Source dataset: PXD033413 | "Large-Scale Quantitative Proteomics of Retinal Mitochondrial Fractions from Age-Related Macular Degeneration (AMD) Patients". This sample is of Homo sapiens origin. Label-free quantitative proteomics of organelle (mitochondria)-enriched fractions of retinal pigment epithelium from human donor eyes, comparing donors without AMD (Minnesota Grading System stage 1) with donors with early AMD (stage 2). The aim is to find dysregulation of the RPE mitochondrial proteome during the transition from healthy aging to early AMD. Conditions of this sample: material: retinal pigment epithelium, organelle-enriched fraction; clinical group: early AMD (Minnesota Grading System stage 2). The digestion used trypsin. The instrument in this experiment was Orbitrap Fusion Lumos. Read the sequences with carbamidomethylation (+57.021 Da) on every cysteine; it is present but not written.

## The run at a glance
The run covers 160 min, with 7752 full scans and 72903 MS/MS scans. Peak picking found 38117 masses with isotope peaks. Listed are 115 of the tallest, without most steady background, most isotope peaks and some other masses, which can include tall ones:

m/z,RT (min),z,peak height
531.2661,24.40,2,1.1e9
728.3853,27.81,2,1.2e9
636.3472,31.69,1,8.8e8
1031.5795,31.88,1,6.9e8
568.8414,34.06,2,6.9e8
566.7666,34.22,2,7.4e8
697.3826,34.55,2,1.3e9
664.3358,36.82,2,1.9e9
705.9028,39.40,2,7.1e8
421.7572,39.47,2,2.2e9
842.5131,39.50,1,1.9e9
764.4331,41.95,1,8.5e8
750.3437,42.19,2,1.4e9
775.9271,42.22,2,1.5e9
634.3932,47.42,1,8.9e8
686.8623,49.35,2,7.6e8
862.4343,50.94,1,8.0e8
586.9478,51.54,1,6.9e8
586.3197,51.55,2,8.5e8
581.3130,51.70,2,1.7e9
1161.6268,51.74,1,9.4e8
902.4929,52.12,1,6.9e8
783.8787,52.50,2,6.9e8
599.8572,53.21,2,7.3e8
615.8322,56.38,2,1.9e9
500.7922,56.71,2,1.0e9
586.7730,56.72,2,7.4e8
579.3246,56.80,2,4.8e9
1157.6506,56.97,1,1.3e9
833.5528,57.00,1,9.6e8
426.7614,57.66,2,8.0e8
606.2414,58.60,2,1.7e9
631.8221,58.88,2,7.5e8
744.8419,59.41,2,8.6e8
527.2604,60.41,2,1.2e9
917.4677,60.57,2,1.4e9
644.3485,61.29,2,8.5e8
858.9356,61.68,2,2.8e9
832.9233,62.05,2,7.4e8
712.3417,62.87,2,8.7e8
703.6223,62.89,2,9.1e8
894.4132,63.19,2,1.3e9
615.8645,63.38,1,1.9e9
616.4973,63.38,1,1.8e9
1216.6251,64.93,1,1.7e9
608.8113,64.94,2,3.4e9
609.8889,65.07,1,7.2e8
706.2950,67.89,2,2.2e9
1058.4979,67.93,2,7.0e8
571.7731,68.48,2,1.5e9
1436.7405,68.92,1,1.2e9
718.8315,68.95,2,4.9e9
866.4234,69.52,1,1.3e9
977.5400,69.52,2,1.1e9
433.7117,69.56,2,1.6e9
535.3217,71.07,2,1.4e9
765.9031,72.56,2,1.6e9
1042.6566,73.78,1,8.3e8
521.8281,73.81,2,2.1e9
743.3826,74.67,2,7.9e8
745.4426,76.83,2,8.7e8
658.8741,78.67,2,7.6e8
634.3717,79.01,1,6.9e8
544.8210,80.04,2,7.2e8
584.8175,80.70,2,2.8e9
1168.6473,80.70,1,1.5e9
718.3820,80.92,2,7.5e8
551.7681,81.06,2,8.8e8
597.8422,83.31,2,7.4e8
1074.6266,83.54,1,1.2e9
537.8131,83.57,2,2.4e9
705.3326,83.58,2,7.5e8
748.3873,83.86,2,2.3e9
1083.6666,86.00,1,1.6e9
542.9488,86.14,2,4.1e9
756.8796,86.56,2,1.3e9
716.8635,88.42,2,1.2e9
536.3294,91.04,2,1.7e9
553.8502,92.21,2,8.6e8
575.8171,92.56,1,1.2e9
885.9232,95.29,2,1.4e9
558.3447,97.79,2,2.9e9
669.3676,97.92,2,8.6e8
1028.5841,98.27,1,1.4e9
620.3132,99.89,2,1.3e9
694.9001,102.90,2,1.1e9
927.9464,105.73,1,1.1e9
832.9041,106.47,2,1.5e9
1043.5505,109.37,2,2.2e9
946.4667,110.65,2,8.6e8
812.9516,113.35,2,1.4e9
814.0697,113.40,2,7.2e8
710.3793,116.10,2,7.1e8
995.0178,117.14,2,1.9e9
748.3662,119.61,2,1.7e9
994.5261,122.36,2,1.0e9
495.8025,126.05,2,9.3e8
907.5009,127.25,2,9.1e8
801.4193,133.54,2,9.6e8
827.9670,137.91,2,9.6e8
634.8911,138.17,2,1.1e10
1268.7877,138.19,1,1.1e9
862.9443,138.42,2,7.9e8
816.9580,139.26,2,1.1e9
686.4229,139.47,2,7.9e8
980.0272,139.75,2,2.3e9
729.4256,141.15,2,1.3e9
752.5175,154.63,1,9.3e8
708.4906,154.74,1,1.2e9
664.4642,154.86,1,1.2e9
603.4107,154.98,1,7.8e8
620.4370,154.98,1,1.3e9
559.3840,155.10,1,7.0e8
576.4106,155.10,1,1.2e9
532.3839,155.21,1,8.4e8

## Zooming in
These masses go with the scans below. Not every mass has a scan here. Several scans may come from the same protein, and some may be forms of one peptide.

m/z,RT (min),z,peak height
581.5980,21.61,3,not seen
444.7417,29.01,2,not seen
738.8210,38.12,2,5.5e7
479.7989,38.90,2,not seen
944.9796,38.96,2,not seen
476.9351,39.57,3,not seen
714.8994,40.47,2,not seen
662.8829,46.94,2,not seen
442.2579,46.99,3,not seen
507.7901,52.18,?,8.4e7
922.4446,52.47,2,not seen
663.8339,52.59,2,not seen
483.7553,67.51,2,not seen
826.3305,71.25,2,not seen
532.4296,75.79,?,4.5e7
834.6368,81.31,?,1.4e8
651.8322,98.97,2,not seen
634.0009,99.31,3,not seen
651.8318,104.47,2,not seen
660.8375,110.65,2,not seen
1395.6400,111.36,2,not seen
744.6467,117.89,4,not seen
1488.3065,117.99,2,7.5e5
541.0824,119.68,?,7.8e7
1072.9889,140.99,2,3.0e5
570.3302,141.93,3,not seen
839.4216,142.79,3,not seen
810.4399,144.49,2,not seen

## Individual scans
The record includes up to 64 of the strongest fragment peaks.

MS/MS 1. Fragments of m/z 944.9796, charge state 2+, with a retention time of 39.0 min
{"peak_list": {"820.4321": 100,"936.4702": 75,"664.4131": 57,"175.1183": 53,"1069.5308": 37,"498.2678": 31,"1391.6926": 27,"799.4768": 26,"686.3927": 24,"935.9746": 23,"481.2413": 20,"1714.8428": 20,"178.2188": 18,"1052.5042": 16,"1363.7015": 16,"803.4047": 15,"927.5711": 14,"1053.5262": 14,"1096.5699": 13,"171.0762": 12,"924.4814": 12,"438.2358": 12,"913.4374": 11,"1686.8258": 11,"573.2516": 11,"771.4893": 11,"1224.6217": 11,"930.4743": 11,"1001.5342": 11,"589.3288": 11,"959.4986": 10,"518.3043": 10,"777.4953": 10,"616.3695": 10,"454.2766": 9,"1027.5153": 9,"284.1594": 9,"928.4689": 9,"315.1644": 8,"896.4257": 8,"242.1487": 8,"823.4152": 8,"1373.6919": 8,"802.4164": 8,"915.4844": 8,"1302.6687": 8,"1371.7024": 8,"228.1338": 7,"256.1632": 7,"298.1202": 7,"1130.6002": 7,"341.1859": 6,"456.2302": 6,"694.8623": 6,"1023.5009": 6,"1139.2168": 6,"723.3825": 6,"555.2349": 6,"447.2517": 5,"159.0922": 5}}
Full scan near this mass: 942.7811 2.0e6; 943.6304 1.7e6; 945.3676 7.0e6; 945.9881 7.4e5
Explained peaks:
y1+ 175.1183
y4+ 498.2678
y7+ 723.3825
y8+ 820.4321
y12++ 694.8623
b2+ 228.1338
b3+ 315.1644
b7+ 913.4374
b8+ 1069.5308
b12+ 1391.6926
b15+ 1714.8428
y4-NH3+ 481.2413
y8-H2O+ 802.4164
y8-NH3+ 803.4047
y9-NH3+ 959.4986
y10-NH3+ 1096.5699
y11-NH3+ 1224.6217
y12-NH3+ 1371.7024
b8-NH3+ 1052.5042
b12-H2O+ 1373.6919
a12+ 1363.7015
parent-H2O++ 935.9746
parent-NH3++ 936.4702
immonium W 159.0922
Putative peptide: LNSWFQHRPPGAPPER
How sure: very high

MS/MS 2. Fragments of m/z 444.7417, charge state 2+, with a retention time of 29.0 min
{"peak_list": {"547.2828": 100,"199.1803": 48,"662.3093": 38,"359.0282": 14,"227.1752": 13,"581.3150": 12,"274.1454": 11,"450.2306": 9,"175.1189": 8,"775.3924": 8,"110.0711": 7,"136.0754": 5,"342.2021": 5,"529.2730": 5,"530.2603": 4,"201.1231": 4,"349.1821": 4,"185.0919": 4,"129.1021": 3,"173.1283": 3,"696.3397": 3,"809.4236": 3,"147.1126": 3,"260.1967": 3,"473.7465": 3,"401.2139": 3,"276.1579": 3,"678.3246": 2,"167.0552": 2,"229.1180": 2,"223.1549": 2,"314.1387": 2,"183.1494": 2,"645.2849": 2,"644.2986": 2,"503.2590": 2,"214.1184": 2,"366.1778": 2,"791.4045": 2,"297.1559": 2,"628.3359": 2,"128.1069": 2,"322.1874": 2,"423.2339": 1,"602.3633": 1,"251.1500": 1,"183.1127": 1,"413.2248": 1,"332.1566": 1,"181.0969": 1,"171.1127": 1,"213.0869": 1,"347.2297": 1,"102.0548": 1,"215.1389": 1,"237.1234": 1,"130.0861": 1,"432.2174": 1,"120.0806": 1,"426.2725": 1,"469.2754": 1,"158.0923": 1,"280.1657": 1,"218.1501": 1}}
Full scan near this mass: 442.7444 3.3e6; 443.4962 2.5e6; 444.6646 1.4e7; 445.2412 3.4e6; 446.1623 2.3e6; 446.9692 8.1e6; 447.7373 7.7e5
Explained peaks:
y1+ 175.1189
y3+ 349.1821
y4+ 450.2306
y5+ 547.2828
y5++ 274.1454
y6+ 662.3093
y7+ 775.3924
b2+ 227.1752
b3+ 342.2021
y1-NH3+ 158.0923
y3-NH3+ 332.1566
y4-H2O+ 432.2174
y5-H2O+ 529.2730
y5-NH3+ 530.2603
y6-H2O+ 644.2986
y6-NH3+ 645.2849
a2+ 199.1803
int DP-CO 185.0919
int DP 213.0869
int LD 229.1180
Putative peptide: LLDPTSSR
How sure: very high
Probably co-isolated: VTAIHIDPATHR, charge 3, m/z 444.24; its peaks: b2+ 201.1231, y3+ 413.2248, y5+ 581.3150, y6+ 696.3397, y7+ 809.4236

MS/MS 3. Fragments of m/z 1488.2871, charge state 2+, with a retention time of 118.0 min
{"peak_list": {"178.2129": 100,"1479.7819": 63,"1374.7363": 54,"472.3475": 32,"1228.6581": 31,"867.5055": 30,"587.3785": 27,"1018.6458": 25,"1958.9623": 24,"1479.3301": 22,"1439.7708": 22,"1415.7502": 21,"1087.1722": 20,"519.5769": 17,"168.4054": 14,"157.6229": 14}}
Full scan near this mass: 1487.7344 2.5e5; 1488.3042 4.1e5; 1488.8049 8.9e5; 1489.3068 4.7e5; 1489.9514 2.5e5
Explained peaks:
y4+ 472.3475
y5+ 587.3785
y9+ 1018.6458
b8+ 867.5055
b11+ 1228.6581
parent-NH3++ 1479.7819
Putative peptide: IDGNLVVRPYTPISSDDDKGFVDLVIK
How sure: low

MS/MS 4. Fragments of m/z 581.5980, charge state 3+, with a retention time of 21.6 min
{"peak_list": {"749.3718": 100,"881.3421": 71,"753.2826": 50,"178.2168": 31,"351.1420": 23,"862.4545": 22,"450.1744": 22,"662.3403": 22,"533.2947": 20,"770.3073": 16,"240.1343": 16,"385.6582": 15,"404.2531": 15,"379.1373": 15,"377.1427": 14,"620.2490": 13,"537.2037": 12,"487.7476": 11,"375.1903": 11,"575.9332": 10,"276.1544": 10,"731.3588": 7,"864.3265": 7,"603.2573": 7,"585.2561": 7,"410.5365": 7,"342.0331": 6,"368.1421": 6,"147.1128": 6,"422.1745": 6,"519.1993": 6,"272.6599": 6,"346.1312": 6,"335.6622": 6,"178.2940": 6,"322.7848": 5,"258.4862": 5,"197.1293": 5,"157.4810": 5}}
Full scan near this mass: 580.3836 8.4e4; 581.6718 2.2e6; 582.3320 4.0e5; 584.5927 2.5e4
Explained peaks: nothing assigned
Putative peptide: unidentified

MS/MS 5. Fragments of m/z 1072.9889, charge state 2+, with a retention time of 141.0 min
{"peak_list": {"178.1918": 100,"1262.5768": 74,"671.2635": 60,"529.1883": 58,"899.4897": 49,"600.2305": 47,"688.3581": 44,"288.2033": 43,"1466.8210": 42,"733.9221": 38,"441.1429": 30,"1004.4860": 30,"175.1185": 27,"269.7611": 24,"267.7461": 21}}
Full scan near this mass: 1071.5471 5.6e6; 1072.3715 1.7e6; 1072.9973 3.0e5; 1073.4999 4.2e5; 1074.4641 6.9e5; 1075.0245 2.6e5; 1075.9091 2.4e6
Explained peaks:
y1+ 175.1185
y2+ 288.2033
y6+ 688.3581
y11+ 1262.5768
b4+ 529.1883
b5+ 600.2305
b6+ 671.2635
Putative peptide: (+27.99)-DQQEAALVDMVNDGVEDLR
How sure: low

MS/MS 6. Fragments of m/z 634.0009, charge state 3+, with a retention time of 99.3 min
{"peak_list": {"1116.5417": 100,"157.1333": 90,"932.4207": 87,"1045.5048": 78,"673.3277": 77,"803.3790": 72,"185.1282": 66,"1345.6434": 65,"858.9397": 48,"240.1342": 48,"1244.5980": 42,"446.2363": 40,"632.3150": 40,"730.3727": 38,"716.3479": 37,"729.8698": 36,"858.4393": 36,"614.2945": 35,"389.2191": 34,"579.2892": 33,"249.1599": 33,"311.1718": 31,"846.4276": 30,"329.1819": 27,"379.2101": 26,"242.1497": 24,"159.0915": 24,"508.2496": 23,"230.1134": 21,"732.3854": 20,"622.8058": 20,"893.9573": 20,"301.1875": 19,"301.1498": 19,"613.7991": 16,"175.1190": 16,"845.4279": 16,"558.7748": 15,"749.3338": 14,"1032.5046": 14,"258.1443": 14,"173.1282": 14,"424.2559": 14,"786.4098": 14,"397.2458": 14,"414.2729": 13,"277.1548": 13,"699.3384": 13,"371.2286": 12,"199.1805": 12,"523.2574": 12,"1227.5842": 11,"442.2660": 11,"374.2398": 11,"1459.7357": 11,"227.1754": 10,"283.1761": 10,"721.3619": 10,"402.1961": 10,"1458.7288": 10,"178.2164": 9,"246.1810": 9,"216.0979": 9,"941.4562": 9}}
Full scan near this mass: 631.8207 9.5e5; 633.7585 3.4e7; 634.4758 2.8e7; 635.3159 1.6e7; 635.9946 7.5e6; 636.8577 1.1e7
Explained peaks:
y1+ 175.1190
y3+ 379.2101
y4+ 508.2496
y5+ 579.2892
y6+ 716.3479
y7+ 803.3790
y7++ 402.1961
y8+ 932.4207
y9+ 1045.5048
y9++ 523.2574
y10+ 1116.5417
y10++ 558.7748
y11+ 1244.5980
y11++ 622.8058
y12+ 1345.6434
y12++ 673.3277
y13+ 1458.7288
y13++ 729.8698
y14++ 786.4098
y16++ 858.4393
y17++ 893.9573
b2+ 185.1282
b3+ 242.1497
b4+ 329.1819
b5+ 442.2660
y11-NH3+ 1227.5842
y11-H2O++ 613.7991
y11-NH3++ 614.2945
y13-NH3++ 721.3619
b4-H2O+ 311.1718
b5-H2O+ 424.2559
a2+ 157.1333
a4+ 301.1875
a5+ 414.2729
int LL-CO 199.1805
int AGS 216.0979
int LL 227.1754
int TQ 230.1134
int GSL-H2O 240.1342
int GSL 258.1443
int TQA 301.1498
int GSLL 371.2286
y13++ isotope 730.3727
y16++ isotope 858.9397
y13+ isotope 1459.7357
Putative peptide: LAGSLLTQALESHAEGFR
How sure: very high

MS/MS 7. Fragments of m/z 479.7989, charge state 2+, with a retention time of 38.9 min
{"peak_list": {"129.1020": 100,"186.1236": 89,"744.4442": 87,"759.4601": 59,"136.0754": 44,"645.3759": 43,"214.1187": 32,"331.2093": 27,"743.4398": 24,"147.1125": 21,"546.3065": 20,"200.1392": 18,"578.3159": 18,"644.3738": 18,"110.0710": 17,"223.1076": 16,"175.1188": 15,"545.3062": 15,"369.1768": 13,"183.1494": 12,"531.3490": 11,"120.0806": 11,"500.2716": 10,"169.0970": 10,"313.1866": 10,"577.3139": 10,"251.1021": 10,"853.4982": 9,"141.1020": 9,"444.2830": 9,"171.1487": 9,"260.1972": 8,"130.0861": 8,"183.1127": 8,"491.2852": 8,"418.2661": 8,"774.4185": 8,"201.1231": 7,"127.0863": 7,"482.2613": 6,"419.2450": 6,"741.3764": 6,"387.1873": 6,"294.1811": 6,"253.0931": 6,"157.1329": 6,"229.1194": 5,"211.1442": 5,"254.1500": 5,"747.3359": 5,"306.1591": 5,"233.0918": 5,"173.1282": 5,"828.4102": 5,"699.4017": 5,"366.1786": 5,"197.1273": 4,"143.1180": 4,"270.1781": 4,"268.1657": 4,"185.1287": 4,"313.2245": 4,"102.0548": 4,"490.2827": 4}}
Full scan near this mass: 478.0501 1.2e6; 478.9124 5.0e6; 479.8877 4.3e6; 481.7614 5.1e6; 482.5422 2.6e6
Explained peaks:
y1+ 147.1125
y2+ 260.1972
y4+ 418.2661
y5+ 531.3490
y7+ 759.4601
y8++ 444.2830
b2+ 200.1392
b3+ 313.2245
b7+ 699.4017
y1-H2O+ 129.1020
y1-NH3+ 130.0861
y4-NH3++ 201.1231
b2-NH3+ 183.1127
Putative peptide: AKLDISAIK
How sure: very high
Probably co-isolated: NVVVVDGVR, charge 2, m/z 478.78; its peaks: y1+ 175.1188, b2+ 214.1187, b3+ 313.1866, y3+ 331.2093, y5+ 545.3062, y6+ 644.3738, y7+ 743.4398

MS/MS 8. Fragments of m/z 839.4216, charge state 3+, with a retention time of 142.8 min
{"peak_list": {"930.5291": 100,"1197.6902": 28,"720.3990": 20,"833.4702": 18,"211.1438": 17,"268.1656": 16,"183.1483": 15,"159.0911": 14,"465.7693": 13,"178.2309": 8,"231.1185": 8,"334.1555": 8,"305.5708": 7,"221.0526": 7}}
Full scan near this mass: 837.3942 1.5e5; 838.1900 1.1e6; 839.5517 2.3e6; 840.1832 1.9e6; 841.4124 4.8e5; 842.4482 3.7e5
Explained peaks:
y6+ 720.3990
y7+ 833.4702
y8+ 930.5291
y8++ 465.7693
y11+ 1197.6902
int LP-CO 183.1483
int LP 211.1438
int PGL 268.1656
int FW 334.1555
immonium W 159.0911
Putative peptide: YGSYNVFWTSNPGLPLLTEMVK
How sure: low

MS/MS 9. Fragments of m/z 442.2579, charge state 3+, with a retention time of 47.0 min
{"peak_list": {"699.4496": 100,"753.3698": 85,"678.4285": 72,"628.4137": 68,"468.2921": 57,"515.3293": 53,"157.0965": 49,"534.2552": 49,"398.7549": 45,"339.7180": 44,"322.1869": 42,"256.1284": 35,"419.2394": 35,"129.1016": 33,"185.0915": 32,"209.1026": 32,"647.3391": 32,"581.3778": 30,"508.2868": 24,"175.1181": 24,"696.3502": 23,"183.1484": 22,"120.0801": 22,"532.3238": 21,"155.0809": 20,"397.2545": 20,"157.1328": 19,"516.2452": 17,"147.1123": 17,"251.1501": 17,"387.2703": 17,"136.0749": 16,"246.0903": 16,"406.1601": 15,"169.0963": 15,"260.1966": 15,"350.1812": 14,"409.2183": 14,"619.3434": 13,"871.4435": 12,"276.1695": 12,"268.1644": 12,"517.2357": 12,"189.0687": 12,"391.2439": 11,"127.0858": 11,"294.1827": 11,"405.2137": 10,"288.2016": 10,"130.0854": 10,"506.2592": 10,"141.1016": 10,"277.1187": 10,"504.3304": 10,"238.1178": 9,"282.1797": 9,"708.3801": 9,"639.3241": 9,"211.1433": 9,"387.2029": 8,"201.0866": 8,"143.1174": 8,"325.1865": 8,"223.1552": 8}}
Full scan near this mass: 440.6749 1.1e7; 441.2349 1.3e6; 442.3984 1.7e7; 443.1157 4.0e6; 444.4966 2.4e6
Explained peaks:
y1+ 147.1123
y2+ 260.1966
y3+ 397.2545
y4+ 468.2921
y5+ 581.3778
y6+ 678.4285
y6++ 339.7180
b2+ 276.1695
b3+ 405.2137
b4+ 534.2552
b5+ 647.3391
y1-H2O+ 129.1016
y1-NH3+ 130.0854
b3-H2O+ 387.2029
b4-H2O+ 516.2452
a4+ 506.2592
a5+ 619.3434
int PIA 282.1797
int IAH 322.1869
int FEE 406.1601
int PIAH 419.2394
int PIAHI 532.3238
immonium F 120.0801
Putative peptide: KFEEIPIAHIK
How sure: very high

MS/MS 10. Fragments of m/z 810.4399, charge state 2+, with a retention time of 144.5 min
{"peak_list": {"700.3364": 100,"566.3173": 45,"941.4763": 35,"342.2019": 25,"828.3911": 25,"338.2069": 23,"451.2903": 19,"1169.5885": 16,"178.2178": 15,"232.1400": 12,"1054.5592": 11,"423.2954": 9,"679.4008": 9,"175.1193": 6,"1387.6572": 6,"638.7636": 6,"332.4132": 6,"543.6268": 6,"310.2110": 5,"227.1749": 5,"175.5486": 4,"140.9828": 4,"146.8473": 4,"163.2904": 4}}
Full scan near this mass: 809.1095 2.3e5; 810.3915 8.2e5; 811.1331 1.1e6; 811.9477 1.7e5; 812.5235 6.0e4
Explained peaks: nothing assigned
Putative peptide: no reliable match

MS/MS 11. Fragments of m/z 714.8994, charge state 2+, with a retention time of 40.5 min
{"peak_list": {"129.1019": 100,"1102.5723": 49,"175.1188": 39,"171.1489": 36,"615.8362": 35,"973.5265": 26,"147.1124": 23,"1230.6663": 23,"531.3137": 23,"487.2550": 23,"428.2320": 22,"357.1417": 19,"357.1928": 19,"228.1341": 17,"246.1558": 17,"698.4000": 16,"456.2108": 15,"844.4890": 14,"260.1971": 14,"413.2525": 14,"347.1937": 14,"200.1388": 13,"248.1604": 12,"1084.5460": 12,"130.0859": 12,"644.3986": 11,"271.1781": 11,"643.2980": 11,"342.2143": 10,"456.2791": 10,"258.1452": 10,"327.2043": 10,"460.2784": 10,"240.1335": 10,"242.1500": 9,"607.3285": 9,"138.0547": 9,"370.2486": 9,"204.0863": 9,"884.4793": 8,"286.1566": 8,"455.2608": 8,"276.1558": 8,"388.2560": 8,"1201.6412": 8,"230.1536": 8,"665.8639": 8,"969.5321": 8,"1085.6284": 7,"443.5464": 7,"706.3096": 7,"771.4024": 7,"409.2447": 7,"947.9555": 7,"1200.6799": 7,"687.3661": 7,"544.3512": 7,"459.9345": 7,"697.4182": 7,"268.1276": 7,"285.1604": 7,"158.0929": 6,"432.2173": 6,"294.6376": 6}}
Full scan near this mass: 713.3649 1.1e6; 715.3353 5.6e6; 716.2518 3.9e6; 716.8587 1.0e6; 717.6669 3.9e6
Explained peaks:
y1+ 147.1124
y2+ 276.1558
y3+ 347.1937
y4+ 460.2784
y5+ 531.3137
y6+ 644.3986
y8+ 844.4890
y9+ 973.5265
y9++ 487.2550
y10+ 1102.5723
y11+ 1230.6663
y11++ 615.8362
b4+ 456.2791
b9+ 969.5321
y1-H2O+ 129.1019
y1-NH3+ 130.0859
y2-H2O+ 258.1452
y7-H2O+ 697.4182
y7-NH3+ 698.4000
y10-H2O+ 1084.5460
y11-NH3++ 607.3285
a2+ 171.1489
Putative peptide: VVKEEEAIALAEK
How sure: very high

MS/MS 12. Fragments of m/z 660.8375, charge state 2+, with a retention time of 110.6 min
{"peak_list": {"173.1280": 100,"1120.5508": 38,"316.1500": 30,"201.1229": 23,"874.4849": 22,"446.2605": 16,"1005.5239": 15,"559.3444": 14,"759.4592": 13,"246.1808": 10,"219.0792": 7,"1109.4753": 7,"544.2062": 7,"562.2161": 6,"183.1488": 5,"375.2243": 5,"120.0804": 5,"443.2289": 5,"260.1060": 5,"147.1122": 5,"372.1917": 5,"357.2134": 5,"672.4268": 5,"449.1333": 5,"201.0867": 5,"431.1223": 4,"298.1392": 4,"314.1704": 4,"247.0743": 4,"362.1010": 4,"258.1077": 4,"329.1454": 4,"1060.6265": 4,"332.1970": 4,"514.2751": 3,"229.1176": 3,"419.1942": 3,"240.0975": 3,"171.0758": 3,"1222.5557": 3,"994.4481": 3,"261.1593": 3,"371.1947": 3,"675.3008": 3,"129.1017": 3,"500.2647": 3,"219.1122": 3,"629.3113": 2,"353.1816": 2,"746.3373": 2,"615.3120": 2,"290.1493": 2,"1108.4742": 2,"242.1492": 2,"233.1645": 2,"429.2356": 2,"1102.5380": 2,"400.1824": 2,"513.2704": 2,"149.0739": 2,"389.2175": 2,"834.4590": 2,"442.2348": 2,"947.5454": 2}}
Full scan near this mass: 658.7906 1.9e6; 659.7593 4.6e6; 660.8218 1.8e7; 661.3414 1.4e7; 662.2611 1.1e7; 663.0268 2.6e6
Explained peaks:
y1+ 147.1122
y2+ 246.1808
y3+ 375.2243
y4+ 446.2605
y5+ 559.3444
y6+ 672.4268
y7+ 759.4592
y8+ 874.4849
y9+ 1005.5239
y10+ 1120.5508
b2+ 201.1229
b3+ 316.1500
b5+ 562.2161
y1-H2O+ 129.1017
y3-H2O+ 357.2134
y4-NH3+ 429.2356
y10-H2O+ 1102.5380
b3-H2O+ 298.1392
b5-H2O+ 544.2062
a2+ 173.1280
int AE 201.0867
int DM-CO 219.0792
int LD 229.1176
int DM 247.0743
int IAE 314.1704
int DMD 362.1010
int DMDS 449.1333
Putative peptide: SLDMDSIIAEVK
How sure: very high

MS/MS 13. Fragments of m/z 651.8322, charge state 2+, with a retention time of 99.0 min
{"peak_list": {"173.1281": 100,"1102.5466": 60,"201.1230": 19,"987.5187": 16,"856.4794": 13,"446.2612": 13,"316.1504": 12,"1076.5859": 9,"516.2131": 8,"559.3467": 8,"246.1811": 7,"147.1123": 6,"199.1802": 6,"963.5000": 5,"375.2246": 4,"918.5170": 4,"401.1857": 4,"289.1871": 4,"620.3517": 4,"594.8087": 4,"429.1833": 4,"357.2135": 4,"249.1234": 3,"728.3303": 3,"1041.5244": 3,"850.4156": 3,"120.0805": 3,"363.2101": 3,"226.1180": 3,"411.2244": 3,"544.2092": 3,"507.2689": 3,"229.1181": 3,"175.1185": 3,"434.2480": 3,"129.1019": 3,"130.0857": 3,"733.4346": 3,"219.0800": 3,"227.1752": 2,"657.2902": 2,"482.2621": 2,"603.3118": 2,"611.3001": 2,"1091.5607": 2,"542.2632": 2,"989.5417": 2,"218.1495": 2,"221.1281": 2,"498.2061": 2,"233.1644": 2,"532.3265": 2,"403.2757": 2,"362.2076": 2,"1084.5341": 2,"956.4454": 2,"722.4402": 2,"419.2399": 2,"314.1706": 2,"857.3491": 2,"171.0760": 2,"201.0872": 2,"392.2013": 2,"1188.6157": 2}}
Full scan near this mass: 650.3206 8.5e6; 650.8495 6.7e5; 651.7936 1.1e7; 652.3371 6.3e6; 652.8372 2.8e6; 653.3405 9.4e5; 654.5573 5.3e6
Compared with scan 12, the neutral mass is about 18.01 Da lighter. The peaks in common include scan 12's b2+, b3+, y1+, y2+, y3+, y4+ and y5+. Moved by the same mass: that scan's b5+ to 544.2092, y8+ to 856.4794, y9+ to 987.5187, y10+ to 1102.5466.
Explained peaks:
y1+ 147.1123
y2+ 246.1811
y3+ 375.2246
y4+ 446.2612
y5+ 559.3467
y8+ 856.4794
y9+ 987.5187
y10+ 1102.5466
b2+ 201.1230
b3+ 316.1504
b5+ 544.2092
y1-H2O+ 129.1019
y1-NH3+ 130.0857
y3-H2O+ 357.2135
y10-H2O+ 1084.5341
b4-H2O+ 429.1833
a2+ 173.1281
a5+ 516.2131
int II-CO 199.1802
int AE 201.0872
int II 227.1752
int LD 229.1181
int IAE 314.1706
int D(-18.01)SII 411.2244
Putative peptide: SLDMD(-18.01)SIIAEVK
How sure: moderate
Alternatives: SLDMDS(-18.01)IIAEVK [very low]

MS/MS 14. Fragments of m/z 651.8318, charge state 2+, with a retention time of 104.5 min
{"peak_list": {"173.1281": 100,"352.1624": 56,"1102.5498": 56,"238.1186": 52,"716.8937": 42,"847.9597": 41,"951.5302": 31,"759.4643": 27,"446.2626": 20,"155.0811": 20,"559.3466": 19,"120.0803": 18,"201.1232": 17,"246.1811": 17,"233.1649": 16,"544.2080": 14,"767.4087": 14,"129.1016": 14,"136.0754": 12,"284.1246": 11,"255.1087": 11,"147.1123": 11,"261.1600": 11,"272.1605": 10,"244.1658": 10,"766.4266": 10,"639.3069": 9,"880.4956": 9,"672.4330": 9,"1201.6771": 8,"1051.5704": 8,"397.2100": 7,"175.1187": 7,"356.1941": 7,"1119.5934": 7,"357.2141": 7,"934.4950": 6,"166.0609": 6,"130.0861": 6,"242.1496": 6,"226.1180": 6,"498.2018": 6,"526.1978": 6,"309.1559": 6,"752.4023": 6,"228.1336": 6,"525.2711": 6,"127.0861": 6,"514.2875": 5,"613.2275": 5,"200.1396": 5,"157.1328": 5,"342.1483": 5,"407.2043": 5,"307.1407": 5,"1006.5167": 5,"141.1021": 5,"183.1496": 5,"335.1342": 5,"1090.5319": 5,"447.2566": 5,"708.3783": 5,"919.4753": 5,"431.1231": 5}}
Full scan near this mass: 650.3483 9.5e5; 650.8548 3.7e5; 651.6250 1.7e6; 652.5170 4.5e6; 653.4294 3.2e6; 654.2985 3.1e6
Against scan 12, this peptide measures about 18.01 Da lighter. The peaks in common include that scan's b2+, y1+, y2+, y4+, y5+, y6+ and y7+. Moved by the same mass: that scan's b5+ to 544.2080, y10+ to 1102.5498.
Explained peaks:
y1+ 147.1123
y2+ 246.1811
y4+ 446.2626
y5+ 559.3466
y6+ 672.4330
y7+ 759.4643
y10+ 1102.5498
b2+ 201.1232
b5+ 544.2080
y1-H2O+ 129.1016
y1-NH3+ 130.0861
y3-H2O+ 357.2141
b5-H2O+ 526.1978
b6-H2O+ 613.2275
a2+ 173.1281
int LD(-18.01)M 342.1483
int D(-18.01)MDS 431.1231
Putative peptide: SLD(-18.01)MDSIIAEVK
How sure: low
Alternatives: SLDMD(-18.01)SIIAEVK [low]

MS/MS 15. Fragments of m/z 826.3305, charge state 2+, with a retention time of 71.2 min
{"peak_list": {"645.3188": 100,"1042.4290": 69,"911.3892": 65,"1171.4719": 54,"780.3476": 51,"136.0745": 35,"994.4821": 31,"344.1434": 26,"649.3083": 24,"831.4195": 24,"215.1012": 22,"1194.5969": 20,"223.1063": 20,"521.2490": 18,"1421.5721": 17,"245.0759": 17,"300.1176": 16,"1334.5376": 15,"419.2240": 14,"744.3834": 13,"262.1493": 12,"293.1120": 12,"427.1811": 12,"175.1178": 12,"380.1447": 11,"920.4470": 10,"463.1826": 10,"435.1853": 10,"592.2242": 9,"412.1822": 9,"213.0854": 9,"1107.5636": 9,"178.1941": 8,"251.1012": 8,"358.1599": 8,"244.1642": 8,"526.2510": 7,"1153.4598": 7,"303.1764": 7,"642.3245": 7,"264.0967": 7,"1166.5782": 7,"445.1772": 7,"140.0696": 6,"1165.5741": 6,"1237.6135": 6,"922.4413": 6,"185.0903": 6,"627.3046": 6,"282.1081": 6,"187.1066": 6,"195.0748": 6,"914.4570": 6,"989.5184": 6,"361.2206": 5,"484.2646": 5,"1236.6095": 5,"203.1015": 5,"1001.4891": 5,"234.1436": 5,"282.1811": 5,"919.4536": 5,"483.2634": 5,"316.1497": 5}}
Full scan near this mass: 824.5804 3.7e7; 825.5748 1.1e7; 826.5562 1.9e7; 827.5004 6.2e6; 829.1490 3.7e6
Explained peaks:
y1+ 175.1178
y2+ 262.1493
y3+ 361.2206
y4+ 521.2490
y5+ 649.3083
y6+ 780.3476
y7+ 911.3892
y8+ 1042.4290
y9+ 1171.4719
y10+ 1334.5376
y11+ 1421.5721
y9-H2O+ 1153.4598
b2-H2O+ 213.0854
b3-H2O+ 300.1176
b4-H2O+ 463.1826
b5-H2O+ 592.2242
a2+ 203.1015
int VS 187.1066
int SY-CO 223.1063
int SY 251.1012
int YE 293.1120
int SYE 380.1447
immonium Y 136.0745
Putative peptide: ETSYEMMMQCVSR
How sure: very high
Probably co-isolated: VDELSLYSVPEGQSK, charge 2, m/z 825.91; its peaks: b2+ 215.1012, y2+ 234.1436, b3+ 344.1434, y4+ 419.2240, y6+ 645.3188, y7+ 744.3834, y8+ 831.4195, y9+ 994.4821, y10+ 1107.5636, y11+ 1194.5969

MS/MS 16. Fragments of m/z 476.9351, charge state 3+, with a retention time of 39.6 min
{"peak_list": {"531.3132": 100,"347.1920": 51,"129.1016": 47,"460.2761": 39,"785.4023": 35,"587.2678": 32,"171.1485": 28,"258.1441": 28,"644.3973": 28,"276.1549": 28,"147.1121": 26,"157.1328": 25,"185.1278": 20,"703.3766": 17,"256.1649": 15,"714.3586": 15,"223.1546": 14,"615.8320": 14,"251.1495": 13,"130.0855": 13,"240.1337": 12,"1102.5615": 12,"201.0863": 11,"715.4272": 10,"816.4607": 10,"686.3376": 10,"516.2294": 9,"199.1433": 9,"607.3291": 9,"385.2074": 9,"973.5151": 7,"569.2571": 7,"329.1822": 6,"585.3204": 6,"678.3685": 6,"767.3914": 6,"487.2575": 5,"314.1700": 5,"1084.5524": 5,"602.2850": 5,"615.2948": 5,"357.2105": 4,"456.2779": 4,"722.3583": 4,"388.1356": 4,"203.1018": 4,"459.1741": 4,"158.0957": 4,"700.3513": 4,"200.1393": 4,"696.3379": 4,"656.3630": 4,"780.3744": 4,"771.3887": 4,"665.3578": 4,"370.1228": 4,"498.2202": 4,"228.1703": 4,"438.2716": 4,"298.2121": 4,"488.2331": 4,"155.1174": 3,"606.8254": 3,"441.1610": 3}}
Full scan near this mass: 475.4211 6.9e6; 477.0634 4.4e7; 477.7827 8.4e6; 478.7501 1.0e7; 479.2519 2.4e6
The same neutral mass as scan 11, in a different charge state. Shared peaks include scan 11's y3+, y4+, y5+, y6+, y9+, y9++, y10+ and y11++.
Explained peaks:
y1+ 147.1121
y2+ 276.1549
y3+ 347.1920
y4+ 460.2761
y5+ 531.3132
y6+ 644.3973
y7+ 715.4272
y9+ 973.5151
y9++ 487.2575
y10+ 1102.5615
y11++ 615.8320
y12++ 665.3578
b2+ 199.1433
b4+ 456.2779
b5+ 585.3204
b6+ 714.3586
b7+ 785.4023
y1-H2O+ 129.1016
y1-NH3+ 130.0855
y2-H2O+ 258.1441
y3-H2O+ 329.1822
y10-H2O+ 1084.5524
y11-H2O++ 606.8254
y12-H2O++ 656.3630
b3-H2O++ 155.1174
b4-H2O+ 438.2716
b7-H2O+ 767.3914
a2+ 171.1485
int AI-CO 157.1328
int AI 185.1278
int EA 201.0863
int VK 228.1703
int AIA 256.1649
int IAL 298.2121
int EAI 314.1700
int VKE 357.2105
int EEE-H2O 370.1228
int EAIA 385.2074
int EEE 388.1356
int EEEA 459.1741
int KEEE 516.2294
Putative peptide: VVKEEEAIALAEK
How sure: very high

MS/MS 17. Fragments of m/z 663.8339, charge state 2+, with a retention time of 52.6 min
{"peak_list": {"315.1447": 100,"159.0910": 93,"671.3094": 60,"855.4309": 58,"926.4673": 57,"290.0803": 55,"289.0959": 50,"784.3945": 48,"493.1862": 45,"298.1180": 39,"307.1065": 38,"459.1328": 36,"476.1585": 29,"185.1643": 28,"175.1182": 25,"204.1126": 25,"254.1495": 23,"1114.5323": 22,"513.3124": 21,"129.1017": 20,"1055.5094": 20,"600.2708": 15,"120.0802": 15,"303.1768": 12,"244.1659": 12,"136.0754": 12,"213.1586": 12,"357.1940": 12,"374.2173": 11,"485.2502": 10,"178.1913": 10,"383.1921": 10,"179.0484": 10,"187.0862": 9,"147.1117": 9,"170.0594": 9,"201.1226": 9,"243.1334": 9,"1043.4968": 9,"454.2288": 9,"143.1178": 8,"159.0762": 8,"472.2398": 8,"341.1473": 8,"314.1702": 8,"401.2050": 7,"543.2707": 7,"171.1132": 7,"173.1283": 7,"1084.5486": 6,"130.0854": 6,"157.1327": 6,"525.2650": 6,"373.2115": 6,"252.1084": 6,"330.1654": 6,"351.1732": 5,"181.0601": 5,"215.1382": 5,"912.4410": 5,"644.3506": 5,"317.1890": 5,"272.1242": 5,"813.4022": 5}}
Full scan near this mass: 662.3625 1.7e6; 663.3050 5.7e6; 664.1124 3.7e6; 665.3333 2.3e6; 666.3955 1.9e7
Explained peaks:
y1+ 175.1182
y2+ 303.1768
y5+ 600.2708
y6+ 671.3094
y7+ 784.3945
y8+ 855.4309
y9+ 926.4673
y10+ 1055.5094
b2+ 159.0762
b4+ 401.2050
b5+ 472.2398
b6+ 543.2707
y4-H2O+ 485.2502
b3-H2O+ 254.1495
b4-H2O+ 383.1921
b5-H2O+ 454.2288
b6-H2O+ 525.2650
a3+ 244.1659
int EAA 272.1242
int LEA 314.1702
int SLE 330.1654
Putative peptide: ASLEAAIAD(-18.01)AEQR
How sure: low
Alternatives: ASLEAAIADAE(-18.01)QR [low]

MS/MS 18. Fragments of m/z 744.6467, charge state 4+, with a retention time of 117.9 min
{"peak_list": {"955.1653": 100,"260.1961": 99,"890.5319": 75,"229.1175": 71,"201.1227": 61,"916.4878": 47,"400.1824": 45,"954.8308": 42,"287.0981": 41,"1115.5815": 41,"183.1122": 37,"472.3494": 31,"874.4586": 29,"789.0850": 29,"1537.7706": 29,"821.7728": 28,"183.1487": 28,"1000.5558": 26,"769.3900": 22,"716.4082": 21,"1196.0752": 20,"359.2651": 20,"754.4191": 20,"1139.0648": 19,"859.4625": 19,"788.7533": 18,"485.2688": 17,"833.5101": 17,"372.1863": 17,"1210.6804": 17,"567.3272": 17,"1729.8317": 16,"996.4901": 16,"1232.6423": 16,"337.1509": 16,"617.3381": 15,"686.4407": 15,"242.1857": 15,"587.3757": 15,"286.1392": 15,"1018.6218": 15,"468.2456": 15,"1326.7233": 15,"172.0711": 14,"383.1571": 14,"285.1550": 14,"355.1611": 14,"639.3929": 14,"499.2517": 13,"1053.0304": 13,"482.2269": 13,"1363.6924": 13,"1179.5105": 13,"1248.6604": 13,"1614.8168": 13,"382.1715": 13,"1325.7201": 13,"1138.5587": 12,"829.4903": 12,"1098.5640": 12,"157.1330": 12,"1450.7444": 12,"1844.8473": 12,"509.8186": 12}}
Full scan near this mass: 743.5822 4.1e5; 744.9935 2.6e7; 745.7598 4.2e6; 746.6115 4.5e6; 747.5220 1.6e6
Explained peaks:
y2+ 260.1961
y3+ 359.2651
y4+ 472.3494
y5+ 587.3757
y6+ 686.4407
y7+ 833.5101
y8+ 890.5319
y9+ 1018.6218
y9++ 509.8186
y10++ 567.3272
y12+ 1363.6924
y13+ 1450.7444
y14+ 1537.7706
y14++ 769.3900
y16++ 874.4586
y21+++ 788.7533
y22+++ 821.7728
y23+++ 859.4625
y25+++ 916.4878
y26+++ 954.8308
b2+ 229.1175
b3+ 286.1392
b4+ 400.1824
b12+ 1325.7201
y2-H2O+ 242.1857
b4-H2O+ 382.1715
b4-NH3+ 383.1571
b14-H2O++ 754.4191
a2+ 201.1227
a4+ 372.1863
int GN 172.0711
int GNL 285.1550
int DGN 287.0981
y21+++ isotope 789.0850
y26+++ isotope 955.1653
b12+ isotope 1326.7233
Putative peptide: IDGNLVVRPYTPISSDDDKGFVDLVIK
How sure: very high

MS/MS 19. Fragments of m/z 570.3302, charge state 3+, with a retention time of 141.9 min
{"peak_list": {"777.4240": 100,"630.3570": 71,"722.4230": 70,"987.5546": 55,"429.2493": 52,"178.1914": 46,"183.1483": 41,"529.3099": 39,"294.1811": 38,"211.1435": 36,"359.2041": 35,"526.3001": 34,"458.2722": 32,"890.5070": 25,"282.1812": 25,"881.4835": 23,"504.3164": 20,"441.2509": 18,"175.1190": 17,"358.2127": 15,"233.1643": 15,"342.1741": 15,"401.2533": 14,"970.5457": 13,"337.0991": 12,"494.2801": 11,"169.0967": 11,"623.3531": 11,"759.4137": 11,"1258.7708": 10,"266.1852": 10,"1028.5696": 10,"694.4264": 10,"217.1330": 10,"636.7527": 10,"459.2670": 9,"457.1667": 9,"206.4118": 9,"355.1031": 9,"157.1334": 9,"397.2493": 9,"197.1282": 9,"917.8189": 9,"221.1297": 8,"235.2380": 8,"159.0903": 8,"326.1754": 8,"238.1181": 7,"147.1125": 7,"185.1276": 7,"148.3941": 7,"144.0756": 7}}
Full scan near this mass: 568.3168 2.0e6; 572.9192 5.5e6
Explained peaks:
y1+ 175.1190
y3+ 359.2041
y4+ 458.2722
y5+ 529.3099
y6+ 630.3570
y7+ 777.4240
y8+ 890.5070
y9+ 987.5546
y9++ 494.2801
b2+ 169.0967
b3+ 282.1812
b4+ 429.2493
b5+ 526.3001
b6+ 623.3531
b7+ 722.4230
y3-NH3+ 342.1741
y4-NH3+ 441.2509
y4-NH3++ 221.1297
y7-H2O+ 759.4137
y9-NH3+ 970.5457
a4+ 401.2533
a7+ 694.4264
int AL-CO 157.1334
int PL-CO 183.1483
int AL 185.1276
int PV 197.1282
int PL 211.1435
int PPV 294.1811
int LFP 358.2127
int PPVPL 504.3164
Putative peptide: PALFPPVPLFTAVPSR
How sure: very high

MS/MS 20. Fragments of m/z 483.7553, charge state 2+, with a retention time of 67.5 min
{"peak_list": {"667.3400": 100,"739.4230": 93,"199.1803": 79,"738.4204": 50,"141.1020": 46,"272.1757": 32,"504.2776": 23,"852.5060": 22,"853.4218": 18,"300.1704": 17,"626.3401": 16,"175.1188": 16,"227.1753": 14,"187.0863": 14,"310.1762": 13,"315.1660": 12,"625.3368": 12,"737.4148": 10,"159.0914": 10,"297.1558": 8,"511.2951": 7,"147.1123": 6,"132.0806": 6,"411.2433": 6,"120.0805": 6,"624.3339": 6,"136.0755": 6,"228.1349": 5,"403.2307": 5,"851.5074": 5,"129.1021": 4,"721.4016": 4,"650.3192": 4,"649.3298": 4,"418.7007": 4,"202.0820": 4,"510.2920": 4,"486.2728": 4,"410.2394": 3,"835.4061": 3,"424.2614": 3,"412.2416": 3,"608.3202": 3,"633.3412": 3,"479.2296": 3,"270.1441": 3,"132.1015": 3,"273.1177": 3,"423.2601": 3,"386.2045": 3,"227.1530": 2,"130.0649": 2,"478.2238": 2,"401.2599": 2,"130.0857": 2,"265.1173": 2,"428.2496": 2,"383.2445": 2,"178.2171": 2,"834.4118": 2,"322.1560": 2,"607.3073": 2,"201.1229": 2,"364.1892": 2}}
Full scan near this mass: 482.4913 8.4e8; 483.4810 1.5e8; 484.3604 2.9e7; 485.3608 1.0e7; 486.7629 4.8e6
Explained peaks:
y1+ 175.1188
y3+ 403.2307
y4+ 504.2776
y5+ 667.3400
y6+ 853.4218
b2+ 300.1704
y2-NH3+ 273.1177
y3-NH3+ 386.2045
y5-H2O+ 649.3298
y5-NH3+ 650.3192
y6-H2O+ 835.4061
y6-NH3++ 418.7007
a2+ 272.1757
immonium Y 136.0755
immonium W 159.0914
Putative peptide: LWYTLDR
How sure: very high
Probably co-isolated: LIINSLYK, charge 2, m/z 482.30; its peaks: y1+ 147.1123, b2+ 227.1753, y2+ 310.1762, y3+ 423.2601, y4+ 510.2920, y5+ 624.3339, y6+ 737.4148

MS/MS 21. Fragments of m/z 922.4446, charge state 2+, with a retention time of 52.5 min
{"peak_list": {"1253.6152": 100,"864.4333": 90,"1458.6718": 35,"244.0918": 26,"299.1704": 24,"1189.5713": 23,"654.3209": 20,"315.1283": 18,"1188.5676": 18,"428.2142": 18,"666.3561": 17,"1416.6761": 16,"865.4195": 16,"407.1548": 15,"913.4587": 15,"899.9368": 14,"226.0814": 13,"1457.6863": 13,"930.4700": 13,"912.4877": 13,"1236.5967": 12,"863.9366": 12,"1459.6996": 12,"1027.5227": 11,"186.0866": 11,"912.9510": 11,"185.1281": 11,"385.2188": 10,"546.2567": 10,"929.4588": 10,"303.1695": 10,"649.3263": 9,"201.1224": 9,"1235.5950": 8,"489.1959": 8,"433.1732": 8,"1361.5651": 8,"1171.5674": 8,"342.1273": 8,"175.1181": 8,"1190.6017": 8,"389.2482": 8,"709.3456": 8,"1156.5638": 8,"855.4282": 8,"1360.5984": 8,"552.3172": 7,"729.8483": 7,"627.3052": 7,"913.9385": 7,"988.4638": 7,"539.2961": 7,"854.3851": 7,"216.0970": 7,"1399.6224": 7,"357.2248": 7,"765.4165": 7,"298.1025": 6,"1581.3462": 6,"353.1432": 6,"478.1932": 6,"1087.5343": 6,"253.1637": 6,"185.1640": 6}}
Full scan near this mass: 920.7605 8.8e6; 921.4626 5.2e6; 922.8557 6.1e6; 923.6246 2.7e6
Explained peaks:
y3+ 389.2482
y4+ 552.3172
y5+ 666.3561
y6+ 765.4165
y7+ 912.4877
y8+ 1027.5227
y9+ 1156.5638
y10+ 1253.6152
y10++ 627.3052
y11+ 1416.6761
b2+ 185.1281
b3+ 299.1704
b4+ 428.2142
y5-NH3+ 649.3263
y10-H2O+ 1235.5950
y10-NH3+ 1236.5967
parent-NH3++ 913.9385
int ANE 315.1283
int PED 342.1273
int NEY 407.1548
int ANEY 478.1932
int PEDF 489.1959
Putative peptide: IANEYPEDFVNYNKK
How sure: very high

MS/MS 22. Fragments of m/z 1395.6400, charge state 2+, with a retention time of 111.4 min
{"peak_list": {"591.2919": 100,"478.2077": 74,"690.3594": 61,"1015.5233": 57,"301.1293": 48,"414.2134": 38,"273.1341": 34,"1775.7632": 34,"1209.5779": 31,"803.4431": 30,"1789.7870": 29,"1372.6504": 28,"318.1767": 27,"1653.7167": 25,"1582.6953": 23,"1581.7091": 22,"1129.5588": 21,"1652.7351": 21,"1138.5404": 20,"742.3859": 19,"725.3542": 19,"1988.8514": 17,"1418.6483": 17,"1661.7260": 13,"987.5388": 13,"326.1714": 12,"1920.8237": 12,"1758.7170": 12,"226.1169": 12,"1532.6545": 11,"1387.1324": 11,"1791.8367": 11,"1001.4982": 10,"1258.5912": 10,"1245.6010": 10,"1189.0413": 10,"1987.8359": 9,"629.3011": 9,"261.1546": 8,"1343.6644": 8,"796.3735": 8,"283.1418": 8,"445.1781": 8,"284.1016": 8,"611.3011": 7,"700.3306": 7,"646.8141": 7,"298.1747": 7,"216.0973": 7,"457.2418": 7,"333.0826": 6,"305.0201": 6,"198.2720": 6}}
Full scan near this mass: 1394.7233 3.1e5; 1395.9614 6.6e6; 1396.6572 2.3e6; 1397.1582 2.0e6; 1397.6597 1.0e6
Explained peaks:
y2+ 261.1546
y3+ 318.1767
y4+ 478.2077
y5+ 591.2919
y6+ 690.3594
y7+ 803.4431
y9+ 1015.5233
y10+ 1129.5588
y11+ 1258.5912
y12+ 1418.6483
y13+ 1581.7091
y14+ 1652.7351
y15+ 1789.7870
y16+ 1920.8237
y20++ 1189.0413
y21++ 1245.6010
b2+ 301.1293
b3+ 414.2134
b5+ 629.3011
b6+ 742.3859
b8+ 1001.4982
b9+ 1138.5404
b10+ 1209.5779
b11+ 1372.6504
b12+ 1532.6545
b13+ 1661.7260
b14+ 1775.7632
b16+ 1987.8359
b2-NH3+ 284.1016
b5-H2O+ 611.3011
b6-NH3+ 725.3542
b14-NH3+ 1758.7170
a2+ 273.1341
parent-NH3++ 1387.1324
int SQ 216.0973
int PDI 326.1714
int SQLQ 457.2418
b16+ isotope 1988.8514
Putative peptide: NWISQLQMHAYCENPDIVLCGNK
How sure: very high

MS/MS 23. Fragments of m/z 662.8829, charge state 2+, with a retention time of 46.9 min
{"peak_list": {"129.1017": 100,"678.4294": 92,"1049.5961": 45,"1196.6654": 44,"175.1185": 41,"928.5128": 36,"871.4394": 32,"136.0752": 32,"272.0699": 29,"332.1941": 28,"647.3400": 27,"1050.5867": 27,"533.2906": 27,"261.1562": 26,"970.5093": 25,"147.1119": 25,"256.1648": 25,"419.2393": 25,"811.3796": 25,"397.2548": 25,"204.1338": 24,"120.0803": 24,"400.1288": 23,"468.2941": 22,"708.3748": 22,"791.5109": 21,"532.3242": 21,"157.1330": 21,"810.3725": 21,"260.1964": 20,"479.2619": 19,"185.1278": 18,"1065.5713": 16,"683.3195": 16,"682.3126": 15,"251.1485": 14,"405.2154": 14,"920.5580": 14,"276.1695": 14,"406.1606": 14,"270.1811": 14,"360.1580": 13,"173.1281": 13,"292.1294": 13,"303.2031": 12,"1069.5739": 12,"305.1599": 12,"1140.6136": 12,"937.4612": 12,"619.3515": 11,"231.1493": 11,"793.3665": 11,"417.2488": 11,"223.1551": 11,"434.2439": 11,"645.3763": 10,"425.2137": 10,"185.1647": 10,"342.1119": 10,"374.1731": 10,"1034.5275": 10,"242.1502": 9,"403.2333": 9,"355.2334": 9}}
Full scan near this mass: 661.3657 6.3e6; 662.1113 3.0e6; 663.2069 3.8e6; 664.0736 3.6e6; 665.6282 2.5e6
Same neutral mass as scan 9, at another charge and at about the same time. The peaks in common include scan 9's b2+, b3+, b5+, y1+, y2+, y3+, y4+ and y6+.
Explained peaks:
y1+ 147.1119
y2+ 260.1964
y3+ 397.2548
y4+ 468.2941
y6+ 678.4294
y7+ 791.5109
y8+ 920.5580
y9+ 1049.5961
y10+ 1196.6654
b2+ 276.1695
b3+ 405.2154
b5+ 647.3400
b8+ 928.5128
b9+ 1065.5713
b9++ 533.2906
y1-H2O+ 129.1017
int FEE 406.1606
int PIAH 419.2393
int PIAHI 532.3242
immonium F 120.0803
Putative peptide: KFEEIPIAHIK
How sure: very high

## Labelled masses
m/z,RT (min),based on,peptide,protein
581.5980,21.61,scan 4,not assigned,-
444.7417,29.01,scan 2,LLDPTSSR,MOGS
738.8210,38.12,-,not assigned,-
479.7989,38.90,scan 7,AKLDISAIK,PLCL1
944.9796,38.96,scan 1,LNSWFQHRPPGAPPER,MOGS
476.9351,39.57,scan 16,VVKEEEAIALAEK,RAB27A
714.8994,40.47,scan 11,VVKEEEAIALAEK,RAB27A
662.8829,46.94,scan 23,KFEEIPIAHIK,MRPS11
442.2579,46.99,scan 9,KFEEIPIAHIK,MRPS11
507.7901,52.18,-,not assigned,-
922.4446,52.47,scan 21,IANEYPEDFVNYNKK,PLCL1
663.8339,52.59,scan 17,ASLEAAIAD(-18.01)AEQR (site uncertain),KRT8 (or a close relative)
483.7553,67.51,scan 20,LWYTLDR,CYB5R3 (or a close relative)
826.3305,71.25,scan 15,ETSYEMMMQCVSR,MTCH1
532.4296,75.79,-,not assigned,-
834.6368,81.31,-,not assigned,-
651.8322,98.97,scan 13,SLDMD(-18.01)SIIAEVK (site uncertain),KRT8 (or a close relative)
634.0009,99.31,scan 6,LAGSLLTQALESHAEGFR,MOGS
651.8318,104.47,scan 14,SLD(-18.01)MDSIIAEVK (site uncertain),KRT8 (or a close relative)
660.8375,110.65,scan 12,SLDMDSIIAEVK,KRT8 (or a close relative)
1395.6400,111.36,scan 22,NWISQLQMHAYCENPDIVLCGNK,RAB27A
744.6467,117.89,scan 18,IDGNLVVRPYTPISSDDDKGFVDLVIK,CYB5R3
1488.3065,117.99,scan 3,IDGNLVVRPYTPISSDDDKGFVDLVIK (uncertain),"CYB5R3, if the peptide is right"
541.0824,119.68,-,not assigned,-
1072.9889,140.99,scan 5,(+27.99)-DQQEAALVDMVNDGVEDLR (only a guess),"GSTP1, if the peptide is right"
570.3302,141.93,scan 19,PALFPPVPLFTAVPSR,MOGS
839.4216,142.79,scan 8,YGSYNVFWTSNPGLPLLTEMVK (uncertain),"MOGS, if the peptide is right"
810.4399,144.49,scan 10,not assigned,-

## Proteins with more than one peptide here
- Scans 1, 2, 6 and 19: 4 peptides of Mannosyl-oligosaccharide glucosidase (MOGS, Q13724). These scans cover residues 281-296, 352-369, 426-441 and 701-708 of its 837 residues. Scan 8 may belong here too.
- Scans 7 and 21: 2 peptides of Inactive phospholipase C-like protein 1 (PLCL1, Q15111). These scans cover residues 156-164 and 623-637 of its 1095 residues.
- Scans 11, 16 and 22: 2 peptides of Ras-related protein Rab-27A (RAB27A, P51159). These scans cover residues 112-134 and 142-154 of its 221 residues.
- Scans 12, 13, 14 and 17: 2 peptides of Keratin, type II cytoskeletal 8 (KRT8, P05787). These scans cover residues 253-264 and 329-341 of its 483 residues.
- Scans 18 and 20: 2 peptides of NADH-cytochrome b5 reductase 3 (CYB5R3, P00387). These scans cover residues 85-111 and 235-241 of its 301 residues. 1 of the peptides could also come from a close relative. Scan 3 may belong here too.